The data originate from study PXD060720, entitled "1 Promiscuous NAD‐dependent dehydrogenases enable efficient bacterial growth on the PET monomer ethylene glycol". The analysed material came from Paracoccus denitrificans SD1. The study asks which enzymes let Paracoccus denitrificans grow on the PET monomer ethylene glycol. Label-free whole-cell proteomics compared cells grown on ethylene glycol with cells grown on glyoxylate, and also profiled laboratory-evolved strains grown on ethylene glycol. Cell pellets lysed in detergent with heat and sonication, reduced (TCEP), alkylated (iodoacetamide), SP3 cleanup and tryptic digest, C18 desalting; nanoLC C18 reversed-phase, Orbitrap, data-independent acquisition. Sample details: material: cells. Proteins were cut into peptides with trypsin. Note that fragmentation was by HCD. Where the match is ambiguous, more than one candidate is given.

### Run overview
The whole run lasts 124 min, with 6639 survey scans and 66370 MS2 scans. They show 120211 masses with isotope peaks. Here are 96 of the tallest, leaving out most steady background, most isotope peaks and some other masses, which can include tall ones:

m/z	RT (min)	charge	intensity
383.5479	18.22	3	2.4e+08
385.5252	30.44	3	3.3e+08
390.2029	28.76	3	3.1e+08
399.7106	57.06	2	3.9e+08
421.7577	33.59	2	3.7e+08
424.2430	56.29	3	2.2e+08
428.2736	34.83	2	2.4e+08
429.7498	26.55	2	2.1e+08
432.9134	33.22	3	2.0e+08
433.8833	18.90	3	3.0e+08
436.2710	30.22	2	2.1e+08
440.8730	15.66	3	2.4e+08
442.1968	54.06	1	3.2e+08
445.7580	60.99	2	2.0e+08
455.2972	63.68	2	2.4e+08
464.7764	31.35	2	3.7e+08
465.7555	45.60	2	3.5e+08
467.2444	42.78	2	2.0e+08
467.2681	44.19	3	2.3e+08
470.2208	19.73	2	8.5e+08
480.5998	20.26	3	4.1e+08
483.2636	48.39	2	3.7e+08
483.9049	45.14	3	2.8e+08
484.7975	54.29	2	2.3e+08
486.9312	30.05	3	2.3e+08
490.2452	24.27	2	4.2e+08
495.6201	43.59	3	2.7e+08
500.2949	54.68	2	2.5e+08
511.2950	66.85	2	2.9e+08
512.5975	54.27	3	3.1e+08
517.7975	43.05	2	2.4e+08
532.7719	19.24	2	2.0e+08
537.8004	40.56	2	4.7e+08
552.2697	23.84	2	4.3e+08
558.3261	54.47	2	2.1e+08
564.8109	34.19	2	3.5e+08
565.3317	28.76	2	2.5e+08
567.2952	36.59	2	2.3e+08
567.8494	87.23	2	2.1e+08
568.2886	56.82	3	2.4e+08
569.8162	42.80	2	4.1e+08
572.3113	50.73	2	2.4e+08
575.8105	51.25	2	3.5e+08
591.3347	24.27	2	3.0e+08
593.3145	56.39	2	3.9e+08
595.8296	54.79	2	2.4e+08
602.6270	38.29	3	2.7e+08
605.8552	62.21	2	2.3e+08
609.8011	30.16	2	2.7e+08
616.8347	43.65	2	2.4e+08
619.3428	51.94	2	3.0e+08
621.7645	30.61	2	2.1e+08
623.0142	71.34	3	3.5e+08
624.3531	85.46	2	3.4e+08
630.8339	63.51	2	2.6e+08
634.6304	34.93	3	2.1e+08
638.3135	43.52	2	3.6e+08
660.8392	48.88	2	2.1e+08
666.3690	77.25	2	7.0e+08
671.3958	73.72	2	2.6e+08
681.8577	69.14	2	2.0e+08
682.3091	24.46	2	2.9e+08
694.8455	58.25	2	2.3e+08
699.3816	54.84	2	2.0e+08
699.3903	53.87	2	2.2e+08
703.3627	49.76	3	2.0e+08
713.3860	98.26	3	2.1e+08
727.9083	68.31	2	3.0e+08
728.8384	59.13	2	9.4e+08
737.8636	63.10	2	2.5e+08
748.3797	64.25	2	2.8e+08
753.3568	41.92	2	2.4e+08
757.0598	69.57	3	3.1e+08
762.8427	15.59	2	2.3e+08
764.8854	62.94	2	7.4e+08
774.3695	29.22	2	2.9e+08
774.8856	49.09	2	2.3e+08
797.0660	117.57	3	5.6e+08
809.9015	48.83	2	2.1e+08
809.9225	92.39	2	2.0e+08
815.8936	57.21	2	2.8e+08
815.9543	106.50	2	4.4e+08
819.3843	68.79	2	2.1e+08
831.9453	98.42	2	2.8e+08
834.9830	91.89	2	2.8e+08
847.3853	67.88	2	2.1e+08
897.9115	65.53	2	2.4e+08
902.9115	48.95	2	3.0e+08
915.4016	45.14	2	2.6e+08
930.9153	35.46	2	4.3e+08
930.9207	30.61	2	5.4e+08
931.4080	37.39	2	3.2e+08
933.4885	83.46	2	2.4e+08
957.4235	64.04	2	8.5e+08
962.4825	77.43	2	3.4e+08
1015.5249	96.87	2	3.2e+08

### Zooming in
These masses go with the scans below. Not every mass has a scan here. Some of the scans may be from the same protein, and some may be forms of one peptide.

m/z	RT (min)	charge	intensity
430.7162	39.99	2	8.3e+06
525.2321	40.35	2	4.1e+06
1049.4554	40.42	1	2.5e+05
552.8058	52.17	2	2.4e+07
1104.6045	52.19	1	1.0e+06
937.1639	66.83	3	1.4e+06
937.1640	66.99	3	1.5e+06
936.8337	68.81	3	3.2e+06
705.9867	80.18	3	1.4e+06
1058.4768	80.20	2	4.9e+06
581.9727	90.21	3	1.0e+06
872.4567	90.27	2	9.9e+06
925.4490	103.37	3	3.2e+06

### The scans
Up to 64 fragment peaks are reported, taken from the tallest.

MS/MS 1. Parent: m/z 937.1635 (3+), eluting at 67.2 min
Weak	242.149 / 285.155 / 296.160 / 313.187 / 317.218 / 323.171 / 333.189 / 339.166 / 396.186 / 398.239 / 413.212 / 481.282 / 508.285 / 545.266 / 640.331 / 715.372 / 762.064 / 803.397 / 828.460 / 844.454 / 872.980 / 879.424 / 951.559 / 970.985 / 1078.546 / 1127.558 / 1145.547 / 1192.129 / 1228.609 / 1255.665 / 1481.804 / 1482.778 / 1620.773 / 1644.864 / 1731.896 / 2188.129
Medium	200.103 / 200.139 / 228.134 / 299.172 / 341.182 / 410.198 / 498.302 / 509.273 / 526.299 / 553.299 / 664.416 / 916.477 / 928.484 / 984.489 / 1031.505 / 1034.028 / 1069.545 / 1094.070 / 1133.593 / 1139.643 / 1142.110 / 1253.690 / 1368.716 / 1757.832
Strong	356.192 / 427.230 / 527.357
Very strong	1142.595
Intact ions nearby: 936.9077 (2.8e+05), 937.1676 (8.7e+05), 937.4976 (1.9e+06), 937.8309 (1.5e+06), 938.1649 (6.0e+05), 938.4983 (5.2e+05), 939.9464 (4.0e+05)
Peaks accounted for: 317.218: y3, 527.357: y5, 664.416: y6, 951.559: y9, 1139.643: y11, 1253.690: y12, 1368.716: y13, 1481.804: y14, 1644.864: y15, 1731.896: y16, 1094.070: y21++, 1142.595: y22++, 1192.129: y23++, 228.134: b2, 356.192: b3, 427.230: b4, 526.299: b5, 1133.593: y22-H2O++, 339.166: b3-NH3, 508.285: b5-H2O, 509.273: b5-NH3, 200.139: a2, 498.302: a5, 200.103: internal QA, 242.149: internal LQ, 296.160: internal PPT, 299.172: internal QAV, 313.187: internal LQA, 553.299: internal PPTGSI
Best match: NLQAVPPTGSISYIN(deam)NSTSSIHPIVAK (fairly high, 95%)
Protein: Ribonucleoside-diphosphate reductase (Pden_4377, A1BA97)

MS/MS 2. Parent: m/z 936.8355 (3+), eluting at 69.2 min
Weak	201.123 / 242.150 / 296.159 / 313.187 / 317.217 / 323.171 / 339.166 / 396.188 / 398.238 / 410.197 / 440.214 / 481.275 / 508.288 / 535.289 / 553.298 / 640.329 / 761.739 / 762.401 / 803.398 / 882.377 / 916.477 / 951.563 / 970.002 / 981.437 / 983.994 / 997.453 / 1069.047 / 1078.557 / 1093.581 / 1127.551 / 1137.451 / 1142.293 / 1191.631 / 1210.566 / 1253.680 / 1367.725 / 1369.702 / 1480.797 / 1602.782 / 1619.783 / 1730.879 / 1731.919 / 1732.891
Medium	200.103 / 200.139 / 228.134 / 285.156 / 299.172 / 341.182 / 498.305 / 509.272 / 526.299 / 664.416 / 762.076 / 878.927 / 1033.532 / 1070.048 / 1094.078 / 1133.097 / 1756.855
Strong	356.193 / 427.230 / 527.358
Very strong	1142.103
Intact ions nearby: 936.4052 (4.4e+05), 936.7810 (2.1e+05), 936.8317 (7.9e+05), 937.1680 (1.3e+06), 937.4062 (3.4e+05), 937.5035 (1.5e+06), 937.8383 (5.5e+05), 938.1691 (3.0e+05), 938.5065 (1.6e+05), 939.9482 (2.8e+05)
Relative to scan 1, this peptide measures about 0.98 Da lighter. Recurring here: scan 1's b3, b4, b5, y3, y5, y6, y9 and y12. Moved by the same mass, divided by the ion's charge: scan 1's y13 to 1367.725, y14 to 1480.797, y16 to 1730.879, y21++ to 1093.581, y22++ to 1142.103.
Peaks accounted for: 317.217: y3, 527.358: y5, 664.416: y6, 951.563: y9, 1253.680: y12, 1367.725: y13, 1480.797: y14, 1730.879: y16, 1093.581: y21++, 1142.103: y22++, 1191.631: y23++, 228.134: b2, 356.193: b3, 427.230: b4, 526.299: b5, 201.123: y2-NH3, 1133.097: y22-H2O++, 339.166: b3-NH3, 410.197: b4-NH3, 508.288: b5-H2O, 509.272: b5-NH3, 200.139: a2, 498.305: a5, 200.103: internal QA, 242.150: internal LQ, 296.159: internal PPT, 299.172: internal QAV, 313.187: internal LQA, 440.214: internal PPTGS, 553.298: internal PPTGSI, 1094.078: y21++ M+1
Best match: NLQAVPPTGSISYINNSTSSIHPIVAK (high, 99%)
Protein: Ribonucleoside-diphosphate reductase (Pden_4377, A1BA97)

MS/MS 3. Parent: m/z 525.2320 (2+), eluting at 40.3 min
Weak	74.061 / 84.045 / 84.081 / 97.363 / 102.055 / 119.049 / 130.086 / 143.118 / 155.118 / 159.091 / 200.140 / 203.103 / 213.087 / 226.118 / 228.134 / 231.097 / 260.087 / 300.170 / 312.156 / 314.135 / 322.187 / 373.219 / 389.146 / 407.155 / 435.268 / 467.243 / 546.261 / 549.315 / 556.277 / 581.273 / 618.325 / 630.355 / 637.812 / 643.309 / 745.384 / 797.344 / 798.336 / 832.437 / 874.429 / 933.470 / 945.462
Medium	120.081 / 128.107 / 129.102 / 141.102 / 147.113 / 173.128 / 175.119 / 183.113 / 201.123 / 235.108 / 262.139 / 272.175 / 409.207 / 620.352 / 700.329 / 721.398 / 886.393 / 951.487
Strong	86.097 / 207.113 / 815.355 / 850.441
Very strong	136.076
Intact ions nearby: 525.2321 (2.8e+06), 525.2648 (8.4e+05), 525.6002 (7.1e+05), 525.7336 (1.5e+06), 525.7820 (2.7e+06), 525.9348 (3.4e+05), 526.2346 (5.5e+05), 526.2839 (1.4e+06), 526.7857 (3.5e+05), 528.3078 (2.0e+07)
Peaks accounted for: 147.113: y1, 262.139: y2, 409.207: y3, 556.277: y4, 643.309: y5, 700.329: y6, 815.355: y7, 886.393: y8, 235.108: b2, 407.155: b4, 129.102: y1-H2O, 130.086: y1-NH3, 797.344: y7-H2O, 798.336: y7-NH3, 389.146: b4-H2O, 207.113: a2, 260.087: internal DGS, 84.081: imm. K-NH3, 120.081: imm. F, 136.076: imm. Y
Best match: YADGSFFDK (high, 99%)
Protein: Ribonucleoside-diphosphate reductase (Pden_4377, A1BA97)
Likely co-fragmented peptide: VTETANLFR, 2+, precursor 525.78. Ions: 175.119: y1, 201.123: b2, 322.187: y2, 435.268: y3, 549.315: y4, 620.352: y5, 721.398: y6, 850.441: y7, 951.487: y8

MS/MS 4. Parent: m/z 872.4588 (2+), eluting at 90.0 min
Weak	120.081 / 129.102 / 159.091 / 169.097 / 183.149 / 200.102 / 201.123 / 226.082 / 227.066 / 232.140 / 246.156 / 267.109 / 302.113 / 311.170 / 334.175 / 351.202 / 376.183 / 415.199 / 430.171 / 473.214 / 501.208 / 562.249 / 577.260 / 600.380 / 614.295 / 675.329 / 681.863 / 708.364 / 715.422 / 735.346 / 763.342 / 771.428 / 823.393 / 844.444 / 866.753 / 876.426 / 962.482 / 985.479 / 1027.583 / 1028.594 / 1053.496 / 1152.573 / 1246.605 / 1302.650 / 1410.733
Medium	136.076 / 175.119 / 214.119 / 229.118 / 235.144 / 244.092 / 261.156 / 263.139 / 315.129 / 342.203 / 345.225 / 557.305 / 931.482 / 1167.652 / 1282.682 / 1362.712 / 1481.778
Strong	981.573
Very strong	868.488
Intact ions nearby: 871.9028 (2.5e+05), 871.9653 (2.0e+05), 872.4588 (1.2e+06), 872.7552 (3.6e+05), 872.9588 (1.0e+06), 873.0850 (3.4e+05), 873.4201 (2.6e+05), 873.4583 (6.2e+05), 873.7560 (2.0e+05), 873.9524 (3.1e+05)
Peaks accounted for: 175.119: y1, 246.156: y2, 345.225: y3, 557.305: y5, 771.428: y7, 868.488: y8, 981.573: y9, 1167.652: y10, 1282.682: y11, 1410.733: y12, 1481.778: y13, 263.139: b2, 334.175: b3, 577.260: b5, 763.342: b6, 876.426: b7, 235.144: a2, 735.346: a6, 200.102: internal AQ, 244.092: internal QD, 302.113: internal DW, 315.129: internal AQD, 415.199: internal DWL, 430.171: internal QDW, 501.208: internal AQDW, 136.076: imm. Y, 159.091: imm. W
Best match: YVAQDWLPTLPDVAR (high, 99%)
Protein: Ribonucleoside-diphosphate reductase (Pden_4377, A1BA97)

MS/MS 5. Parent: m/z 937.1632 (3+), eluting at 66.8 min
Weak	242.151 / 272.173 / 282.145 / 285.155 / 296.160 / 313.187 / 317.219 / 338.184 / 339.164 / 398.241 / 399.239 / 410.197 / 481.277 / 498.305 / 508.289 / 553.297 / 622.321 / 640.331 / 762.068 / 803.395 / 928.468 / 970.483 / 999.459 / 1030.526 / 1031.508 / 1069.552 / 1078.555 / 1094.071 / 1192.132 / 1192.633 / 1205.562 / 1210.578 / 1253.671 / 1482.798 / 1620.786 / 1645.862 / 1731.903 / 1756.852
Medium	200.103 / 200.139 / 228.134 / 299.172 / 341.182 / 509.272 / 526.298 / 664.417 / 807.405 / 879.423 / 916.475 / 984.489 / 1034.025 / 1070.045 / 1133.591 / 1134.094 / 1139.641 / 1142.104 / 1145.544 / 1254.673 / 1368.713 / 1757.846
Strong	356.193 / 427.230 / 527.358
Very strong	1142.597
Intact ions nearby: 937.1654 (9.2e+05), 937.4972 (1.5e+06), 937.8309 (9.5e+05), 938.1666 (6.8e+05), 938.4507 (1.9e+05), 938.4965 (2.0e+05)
Same precursor as scan 1 and at about the same time. A modification may sit on another residue here, which would move the fragments between the two sites. Recurring here: that scan's y5, y6, y11, y13, y16, y21++, y22++ and y23++.
Peaks accounted for: 317.219: y3, 527.358: y5, 664.417: y6, 1139.641: y11, 1254.673: y12, 1368.713: y13, 1731.903: y16, 1094.071: y21++, 1142.597: y22++, 1192.132: y23++, 228.134: b2, 356.193: b3, 427.230: b4, 526.298: b5, 1133.591: y22-H2O++, 1134.094: y22-NH3++, 338.184: b3-H2O, 339.164: b3-NH3, 508.289: b5-H2O, 509.272: b5-NH3, 200.139: a2, 399.239: a4, 498.305: a5, 200.103: internal QA, 242.151: internal LQ, 296.160: internal PPT, 299.172: internal QAV, 313.187: internal LQA, 553.297: internal PPTGSI, 1192.633: y23++ M+1
Best match: NLQAVPPTGSISYINN(deam)STSSIHPIVAK (fairly high, 85%); NLQAVPPTGSISYIN(deam)NSTSSIHPIVAK (very low, 10%)
Protein: Ribonucleoside-diphosphate reductase (Pden_4377, A1BA97)

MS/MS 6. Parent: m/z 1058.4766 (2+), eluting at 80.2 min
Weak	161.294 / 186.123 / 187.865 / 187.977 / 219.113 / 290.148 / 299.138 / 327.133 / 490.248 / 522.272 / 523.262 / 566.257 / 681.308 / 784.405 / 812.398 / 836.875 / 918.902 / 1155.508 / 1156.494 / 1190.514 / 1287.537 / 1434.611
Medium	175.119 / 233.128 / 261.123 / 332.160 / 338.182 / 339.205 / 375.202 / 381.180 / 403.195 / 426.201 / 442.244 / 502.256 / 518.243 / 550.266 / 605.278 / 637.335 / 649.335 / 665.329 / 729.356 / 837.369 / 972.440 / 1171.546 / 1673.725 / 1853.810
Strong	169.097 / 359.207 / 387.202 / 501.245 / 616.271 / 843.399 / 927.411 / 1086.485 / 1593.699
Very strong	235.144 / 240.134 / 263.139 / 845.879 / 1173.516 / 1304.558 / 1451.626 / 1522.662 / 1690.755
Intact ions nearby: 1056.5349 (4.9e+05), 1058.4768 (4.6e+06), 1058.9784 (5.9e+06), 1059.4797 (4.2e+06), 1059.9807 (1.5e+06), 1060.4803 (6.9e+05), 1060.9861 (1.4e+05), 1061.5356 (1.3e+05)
Peaks accounted for: 175.119: y1, 338.182: y2, 501.245: y3, 616.271: y4, 729.356: y5, 843.399: y6, 972.440: y7, 1086.485: y8, 1173.516: y9, 1304.558: y10, 1451.626: y11, 1522.662: y12, 1593.699: y13, 1690.755: y14, 845.879: y14++, 1853.810: y15, 927.411: y15++, 263.139: b2, 426.201: b3, 665.329: b6, 812.398: b7, 1155.508: y9-H2O, 1156.494: y9-NH3, 1287.537: y10-NH3, 1434.611: y11-NH3, 1673.725: y14-NH3, 836.875: y14-H2O++, 837.369: y14-NH3++, 918.902: y15-NH3++, 235.144: a2, 637.335: a6, 784.405: a7, 169.097: internal PA, 219.113: internal AF, 233.128: internal YP-CO, 240.134: internal PAA, 261.123: internal YP, 290.148: internal AAF, 299.138: internal YY-CO, 327.133: internal YY, 332.160: internal YPA, 387.202: internal PAAF, 403.195: internal YPAA, 518.243: internal PAAFM, 605.278: internal PAAFMS
Best match: VYYPAAFMSNENLDYYR (high, 99%)
Protein: Ribonucleoside-diphosphate reductase (Pden_4377, A1BA97)

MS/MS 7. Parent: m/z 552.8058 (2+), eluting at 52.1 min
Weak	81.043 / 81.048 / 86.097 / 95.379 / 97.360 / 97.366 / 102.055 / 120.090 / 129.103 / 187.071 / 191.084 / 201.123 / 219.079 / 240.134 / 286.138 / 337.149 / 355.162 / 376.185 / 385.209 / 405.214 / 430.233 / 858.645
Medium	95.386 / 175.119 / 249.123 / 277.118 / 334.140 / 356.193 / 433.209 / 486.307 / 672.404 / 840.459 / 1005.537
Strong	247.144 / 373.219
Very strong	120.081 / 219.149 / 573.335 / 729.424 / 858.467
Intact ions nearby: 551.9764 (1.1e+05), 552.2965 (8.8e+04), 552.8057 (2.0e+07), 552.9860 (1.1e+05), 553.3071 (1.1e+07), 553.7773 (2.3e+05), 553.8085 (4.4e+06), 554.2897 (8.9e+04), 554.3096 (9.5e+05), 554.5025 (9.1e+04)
Peaks accounted for: 175.119: y1, 373.219: y3, 486.307: y4, 573.335: y5, 672.404: y6, 729.424: y7, 858.467: y8, 1005.537: y9, 247.144: b2, 376.185: b3, 433.209: b4, 356.193: y3-NH3, 840.459: y8-H2O, 219.149: a2, 405.214: a4, 187.071: internal EG, 201.123: internal SL, 249.123: internal FE-CO, 277.118: internal FE, 286.138: internal EGV, 334.140: internal FEG, 86.097: imm. L/I, 102.055: imm. E, 120.081: imm. F
Best match: VFEGVSLPTR (high, 99%)
Protein: Ribonucleoside-diphosphate reductase (Pden_4377, A1BA97)

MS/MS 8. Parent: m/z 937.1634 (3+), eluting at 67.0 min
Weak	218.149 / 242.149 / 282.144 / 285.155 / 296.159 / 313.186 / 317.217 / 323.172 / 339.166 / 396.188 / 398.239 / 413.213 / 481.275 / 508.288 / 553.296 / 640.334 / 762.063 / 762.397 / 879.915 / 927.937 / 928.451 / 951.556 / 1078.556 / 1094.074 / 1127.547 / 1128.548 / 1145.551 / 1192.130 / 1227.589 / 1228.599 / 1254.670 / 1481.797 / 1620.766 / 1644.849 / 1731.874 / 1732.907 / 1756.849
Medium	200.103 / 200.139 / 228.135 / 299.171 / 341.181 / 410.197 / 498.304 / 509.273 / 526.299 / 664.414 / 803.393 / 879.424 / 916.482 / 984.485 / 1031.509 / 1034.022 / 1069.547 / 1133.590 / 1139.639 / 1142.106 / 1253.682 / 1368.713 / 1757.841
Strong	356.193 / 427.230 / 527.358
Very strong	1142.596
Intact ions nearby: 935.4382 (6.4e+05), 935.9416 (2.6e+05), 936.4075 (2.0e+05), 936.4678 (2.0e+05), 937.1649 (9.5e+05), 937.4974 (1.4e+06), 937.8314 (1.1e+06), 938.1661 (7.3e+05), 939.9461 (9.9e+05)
The same precursor as scan 1 and at about the same time. A modification may sit on another residue here, which would move the fragments between the two sites. Shared peaks include that scan's y11, y13, y14, y15, y16, y21++, y22++ and y23++.
Peaks accounted for: 218.149: y2, 317.217: y3, 527.358: y5, 664.414: y6, 951.556: y9, 1139.639: y11, 1254.670: y12, 1368.713: y13, 1481.797: y14, 1644.849: y15, 1731.874: y16, 1094.074: y21++, 1142.596: y22++, 1192.130: y23++, 228.135: b2, 356.193: b3, 427.230: b4, 526.299: b5, 1133.590: y22-H2O++, 339.166: b3-NH3, 508.288: b5-H2O, 509.273: b5-NH3, 200.139: a2, 498.304: a5, 200.103: internal QA, 242.149: internal LQ, 296.159: internal PPT, 299.171: internal QAV, 313.186: internal LQA, 553.296: internal PPTGSI
Best match: NLQAVPPTGSISYINN(deam)STSSIHPIVAK (low, 50%); NLQAVPPTGSISYIN(deam)NSTSSIHPIVAK (low, 45%)
Protein: Ribonucleoside-diphosphate reductase (Pden_4377, A1BA97)

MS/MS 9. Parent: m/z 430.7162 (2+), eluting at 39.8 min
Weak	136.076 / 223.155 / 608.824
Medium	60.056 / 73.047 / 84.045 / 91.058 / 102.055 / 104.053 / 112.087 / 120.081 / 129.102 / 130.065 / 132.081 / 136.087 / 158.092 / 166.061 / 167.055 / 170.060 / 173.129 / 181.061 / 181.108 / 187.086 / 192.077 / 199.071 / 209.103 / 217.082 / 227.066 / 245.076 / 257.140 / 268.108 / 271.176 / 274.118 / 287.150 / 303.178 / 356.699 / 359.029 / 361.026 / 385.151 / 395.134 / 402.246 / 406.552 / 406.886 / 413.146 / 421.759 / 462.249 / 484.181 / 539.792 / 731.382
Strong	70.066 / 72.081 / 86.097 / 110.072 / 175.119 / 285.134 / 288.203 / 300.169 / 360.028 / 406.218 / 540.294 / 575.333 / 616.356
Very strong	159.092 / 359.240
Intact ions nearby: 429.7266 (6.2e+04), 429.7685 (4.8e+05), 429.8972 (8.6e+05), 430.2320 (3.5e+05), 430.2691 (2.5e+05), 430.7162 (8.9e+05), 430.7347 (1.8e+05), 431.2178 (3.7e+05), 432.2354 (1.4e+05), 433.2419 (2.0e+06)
Peaks accounted for: 175.119: y1, 288.203: y2, 359.240: y3, 616.356: y5, 731.382: y6, 245.076: b2, 158.092: y1-NH3, 271.176: y2-NH3, 300.169: y5-NH3++, 227.066: b2-H2O, 413.146: b3-H2O, 484.181: b4-H2O, 102.055: a1, 217.082: a2, 84.045: imm. E-H2O, 86.097: imm. L/I, 112.087: imm. R-NH3, 159.092: imm. W
Best match: EDWAALR (high, 99%)
Protein: Ribonucleoside-diphosphate reductase (Pden_4377, A1BA97)

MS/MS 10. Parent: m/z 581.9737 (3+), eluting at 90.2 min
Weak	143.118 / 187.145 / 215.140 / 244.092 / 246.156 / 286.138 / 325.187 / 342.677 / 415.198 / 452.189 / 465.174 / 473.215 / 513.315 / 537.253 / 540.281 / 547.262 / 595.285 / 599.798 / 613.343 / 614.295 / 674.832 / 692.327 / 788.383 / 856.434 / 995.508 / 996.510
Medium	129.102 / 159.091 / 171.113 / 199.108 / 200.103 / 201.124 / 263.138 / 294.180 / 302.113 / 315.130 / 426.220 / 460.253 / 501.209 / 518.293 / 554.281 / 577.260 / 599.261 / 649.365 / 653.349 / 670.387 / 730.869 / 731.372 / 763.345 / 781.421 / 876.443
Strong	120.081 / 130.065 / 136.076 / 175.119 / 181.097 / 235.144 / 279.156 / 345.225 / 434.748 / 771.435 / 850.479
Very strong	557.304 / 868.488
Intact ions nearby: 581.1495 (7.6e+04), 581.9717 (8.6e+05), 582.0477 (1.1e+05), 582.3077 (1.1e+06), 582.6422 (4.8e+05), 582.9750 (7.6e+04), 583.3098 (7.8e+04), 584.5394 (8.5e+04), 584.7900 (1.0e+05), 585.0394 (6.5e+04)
The same neutral mass as scan 4, in a different charge state and at about the same time. Shared peaks include scan 4's b5, b6, y1, y2, y3, y5, y7 and y8.
Peaks accounted for: 175.119: y1, 246.156: y2, 345.225: y3, 460.253: y4, 557.304: y5, 279.156: y5++, 670.387: y6, 771.435: y7, 868.488: y8, 434.748: y8++, 263.138: b2, 577.260: b5, 763.345: b6, 540.281: y5-NH3, 850.479: y8-H2O, 235.144: a2, 143.118: internal VA-CO, 171.113: internal VA, 181.097: internal PT-H2O, 187.145: internal TL-CO, 199.108: internal PT, 200.103: internal AQ, 215.140: internal TL, 244.092: internal QD, 286.138: internal DVA, 302.113: internal DW, 315.130: internal AQD, 415.198: internal DWL, 501.209: internal AQDW, 136.076: imm. Y, 159.091: imm. W
Best match: YVAQDWLPTLPDVAR (high, 99%)
Protein: Ribonucleoside-diphosphate reductase (Pden_4377, A1BA97)

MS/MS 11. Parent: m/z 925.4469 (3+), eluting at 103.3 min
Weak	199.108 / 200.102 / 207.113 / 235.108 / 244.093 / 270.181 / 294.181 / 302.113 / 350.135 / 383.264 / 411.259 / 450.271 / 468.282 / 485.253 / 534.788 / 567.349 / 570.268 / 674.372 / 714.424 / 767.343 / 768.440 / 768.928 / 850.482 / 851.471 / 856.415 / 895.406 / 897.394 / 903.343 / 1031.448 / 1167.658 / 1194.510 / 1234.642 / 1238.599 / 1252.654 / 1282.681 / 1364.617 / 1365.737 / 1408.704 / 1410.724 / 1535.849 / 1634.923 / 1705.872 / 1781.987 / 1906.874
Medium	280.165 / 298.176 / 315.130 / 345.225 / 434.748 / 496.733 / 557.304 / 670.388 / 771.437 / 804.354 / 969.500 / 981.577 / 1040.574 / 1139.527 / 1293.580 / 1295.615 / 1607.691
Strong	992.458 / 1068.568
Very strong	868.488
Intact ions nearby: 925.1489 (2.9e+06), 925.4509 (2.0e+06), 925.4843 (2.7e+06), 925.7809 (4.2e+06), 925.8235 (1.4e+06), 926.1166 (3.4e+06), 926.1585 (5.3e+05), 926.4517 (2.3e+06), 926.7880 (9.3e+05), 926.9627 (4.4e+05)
Against scan 4, the neutral mass is about 1030.42 Da heavier. Recurring here: that scan's y3, y5, y7, y8, y9, y10 and y11. Shifted by that mass: that scan's b2 to 1293.580 (b11 here), b3 to 1364.617 (b12 here), b5 to 1607.691 (b14 here), b7 to 1906.874 (b16 here).
Peaks accounted for: 345.225: y3, 557.304: y5, 670.388: y6, 771.437: y7, 868.488: y8, 434.748: y8++, 981.577: y9, 1167.658: y10, 1282.681: y11, 235.108: b2, 350.135: b3, 1031.448: b9, 1194.510: b10, 1293.580: b11, 1364.617: b12, 1607.691: b14, 804.354: b14++, 897.394: b15++, 1906.874: b16, 850.482: y8-H2O, 207.113: a2, 199.108: internal PT, 200.102: internal AQ, 244.093: internal QD, 302.113: internal DW, 315.130: internal AQD
Best match: YADGSFFDKYVAQDWLPTLPDVAR (fairly high, 90%)
Protein: Ribonucleoside-diphosphate reductase (Pden_4377, A1BA97)
Likely co-fragmented peptide: VQVREDELVPSLIGVFPGANWYER, 3+, precursor 925.15. Ions: 767.343: y5, 856.415: b7, 895.406: y7, 969.500: b8, 992.458: y8, 1068.568: b9, 1139.527: y9, 1238.599: y10, 1252.654: b11, 1295.615: y11, 1365.737: b12, 1408.704: y12, 1535.849: b14, 1705.872: y15, 1781.987: b16

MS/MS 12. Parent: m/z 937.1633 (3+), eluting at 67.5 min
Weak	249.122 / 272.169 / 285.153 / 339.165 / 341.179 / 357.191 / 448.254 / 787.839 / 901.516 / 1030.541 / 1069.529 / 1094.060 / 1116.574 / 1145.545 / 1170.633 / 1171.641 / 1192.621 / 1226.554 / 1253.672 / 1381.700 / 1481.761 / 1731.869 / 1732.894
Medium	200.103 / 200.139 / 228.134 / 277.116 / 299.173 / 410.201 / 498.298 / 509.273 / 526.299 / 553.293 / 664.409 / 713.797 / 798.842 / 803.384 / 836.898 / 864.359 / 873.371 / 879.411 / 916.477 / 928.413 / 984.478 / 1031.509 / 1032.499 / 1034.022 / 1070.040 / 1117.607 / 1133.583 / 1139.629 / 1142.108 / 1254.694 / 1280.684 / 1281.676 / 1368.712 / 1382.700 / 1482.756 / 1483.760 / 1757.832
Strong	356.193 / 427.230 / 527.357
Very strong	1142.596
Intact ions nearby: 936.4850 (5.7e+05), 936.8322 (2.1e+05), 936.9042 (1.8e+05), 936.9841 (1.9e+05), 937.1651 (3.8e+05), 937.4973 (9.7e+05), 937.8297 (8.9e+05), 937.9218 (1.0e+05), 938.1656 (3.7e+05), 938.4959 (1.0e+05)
The same precursor as scan 5. A modification may sit on another residue here, which would move the fragments between the two sites. Recurring here: that scan's b5, y5, y6, y11, y13, y16, y21++ and y22++.
Peaks accounted for: 527.357: y5, 664.409: y6, 1139.629: y11, 1253.672: y12, 1368.712: y13, 1731.869: y16, 1094.060: y21++, 1142.596: y22++, 228.134: b2, 356.193: b3, 427.230: b4, 526.299: b5, 1133.583: y22-H2O++, 339.165: b3-NH3, 410.201: b4-NH3, 509.273: b5-NH3, 200.139: a2, 200.103: internal QA, 299.173: internal QAV, 553.293: internal PPTGSI
Best match: NLQAVPPTGSISYIN(deam)NSTSSIHPIVAK (medium, 75%); NLQAVPPTGSISYINN(deam)STSSIHPIVAK (very low, 10%)
Protein: Ribonucleoside-diphosphate reductase (Pden_4377, A1BA97)

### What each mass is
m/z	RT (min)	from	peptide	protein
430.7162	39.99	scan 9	EDWAALR	Ribonucleoside-diphosphate reductase (A1BA97)
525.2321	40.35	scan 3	YADGSFFDK	Ribonucleoside-diphosphate reductase (A1BA97)
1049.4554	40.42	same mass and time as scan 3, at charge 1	YADGSFFDK	Ribonucleoside-diphosphate reductase (A1BA97)
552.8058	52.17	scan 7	VFEGVSLPTR	Ribonucleoside-diphosphate reductase (A1BA97)
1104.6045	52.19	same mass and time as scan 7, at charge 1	VFEGVSLPTR	Ribonucleoside-diphosphate reductase (A1BA97)
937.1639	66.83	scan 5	NLQAVPPTGSISYINN(deam)STSSIHPIVAK (site uncertain)	Ribonucleoside-diphosphate reductase (A1BA97)
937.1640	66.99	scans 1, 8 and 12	NLQAVPPTGSISYIN(deam)NSTSSIHPIVAK	Ribonucleoside-diphosphate reductase (A1BA97)
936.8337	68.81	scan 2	NLQAVPPTGSISYINNSTSSIHPIVAK	Ribonucleoside-diphosphate reductase (A1BA97)
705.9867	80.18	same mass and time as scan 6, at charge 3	VYYPAAFMSNENLDYYR	Ribonucleoside-diphosphate reductase (A1BA97)
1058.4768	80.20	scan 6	VYYPAAFMSNENLDYYR	Ribonucleoside-diphosphate reductase (A1BA97)
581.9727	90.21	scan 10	YVAQDWLPTLPDVAR	Ribonucleoside-diphosphate reductase (A1BA97)
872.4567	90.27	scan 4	YVAQDWLPTLPDVAR	Ribonucleoside-diphosphate reductase (A1BA97)
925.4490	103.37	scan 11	YADGSFFDKYVAQDWLPTLPDVAR	Ribonucleoside-diphosphate reductase (A1BA97)

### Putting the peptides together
- Scans 1, 2, 3, 4, 5, 6, 7, 8, 9, 10, 11 and 12: 7 peptides of Ribonucleoside-diphosphate reductase (Pden_4377, A1BA97). These scans cover residues 524-564, 576-602 and 614-630 of its 708 residues.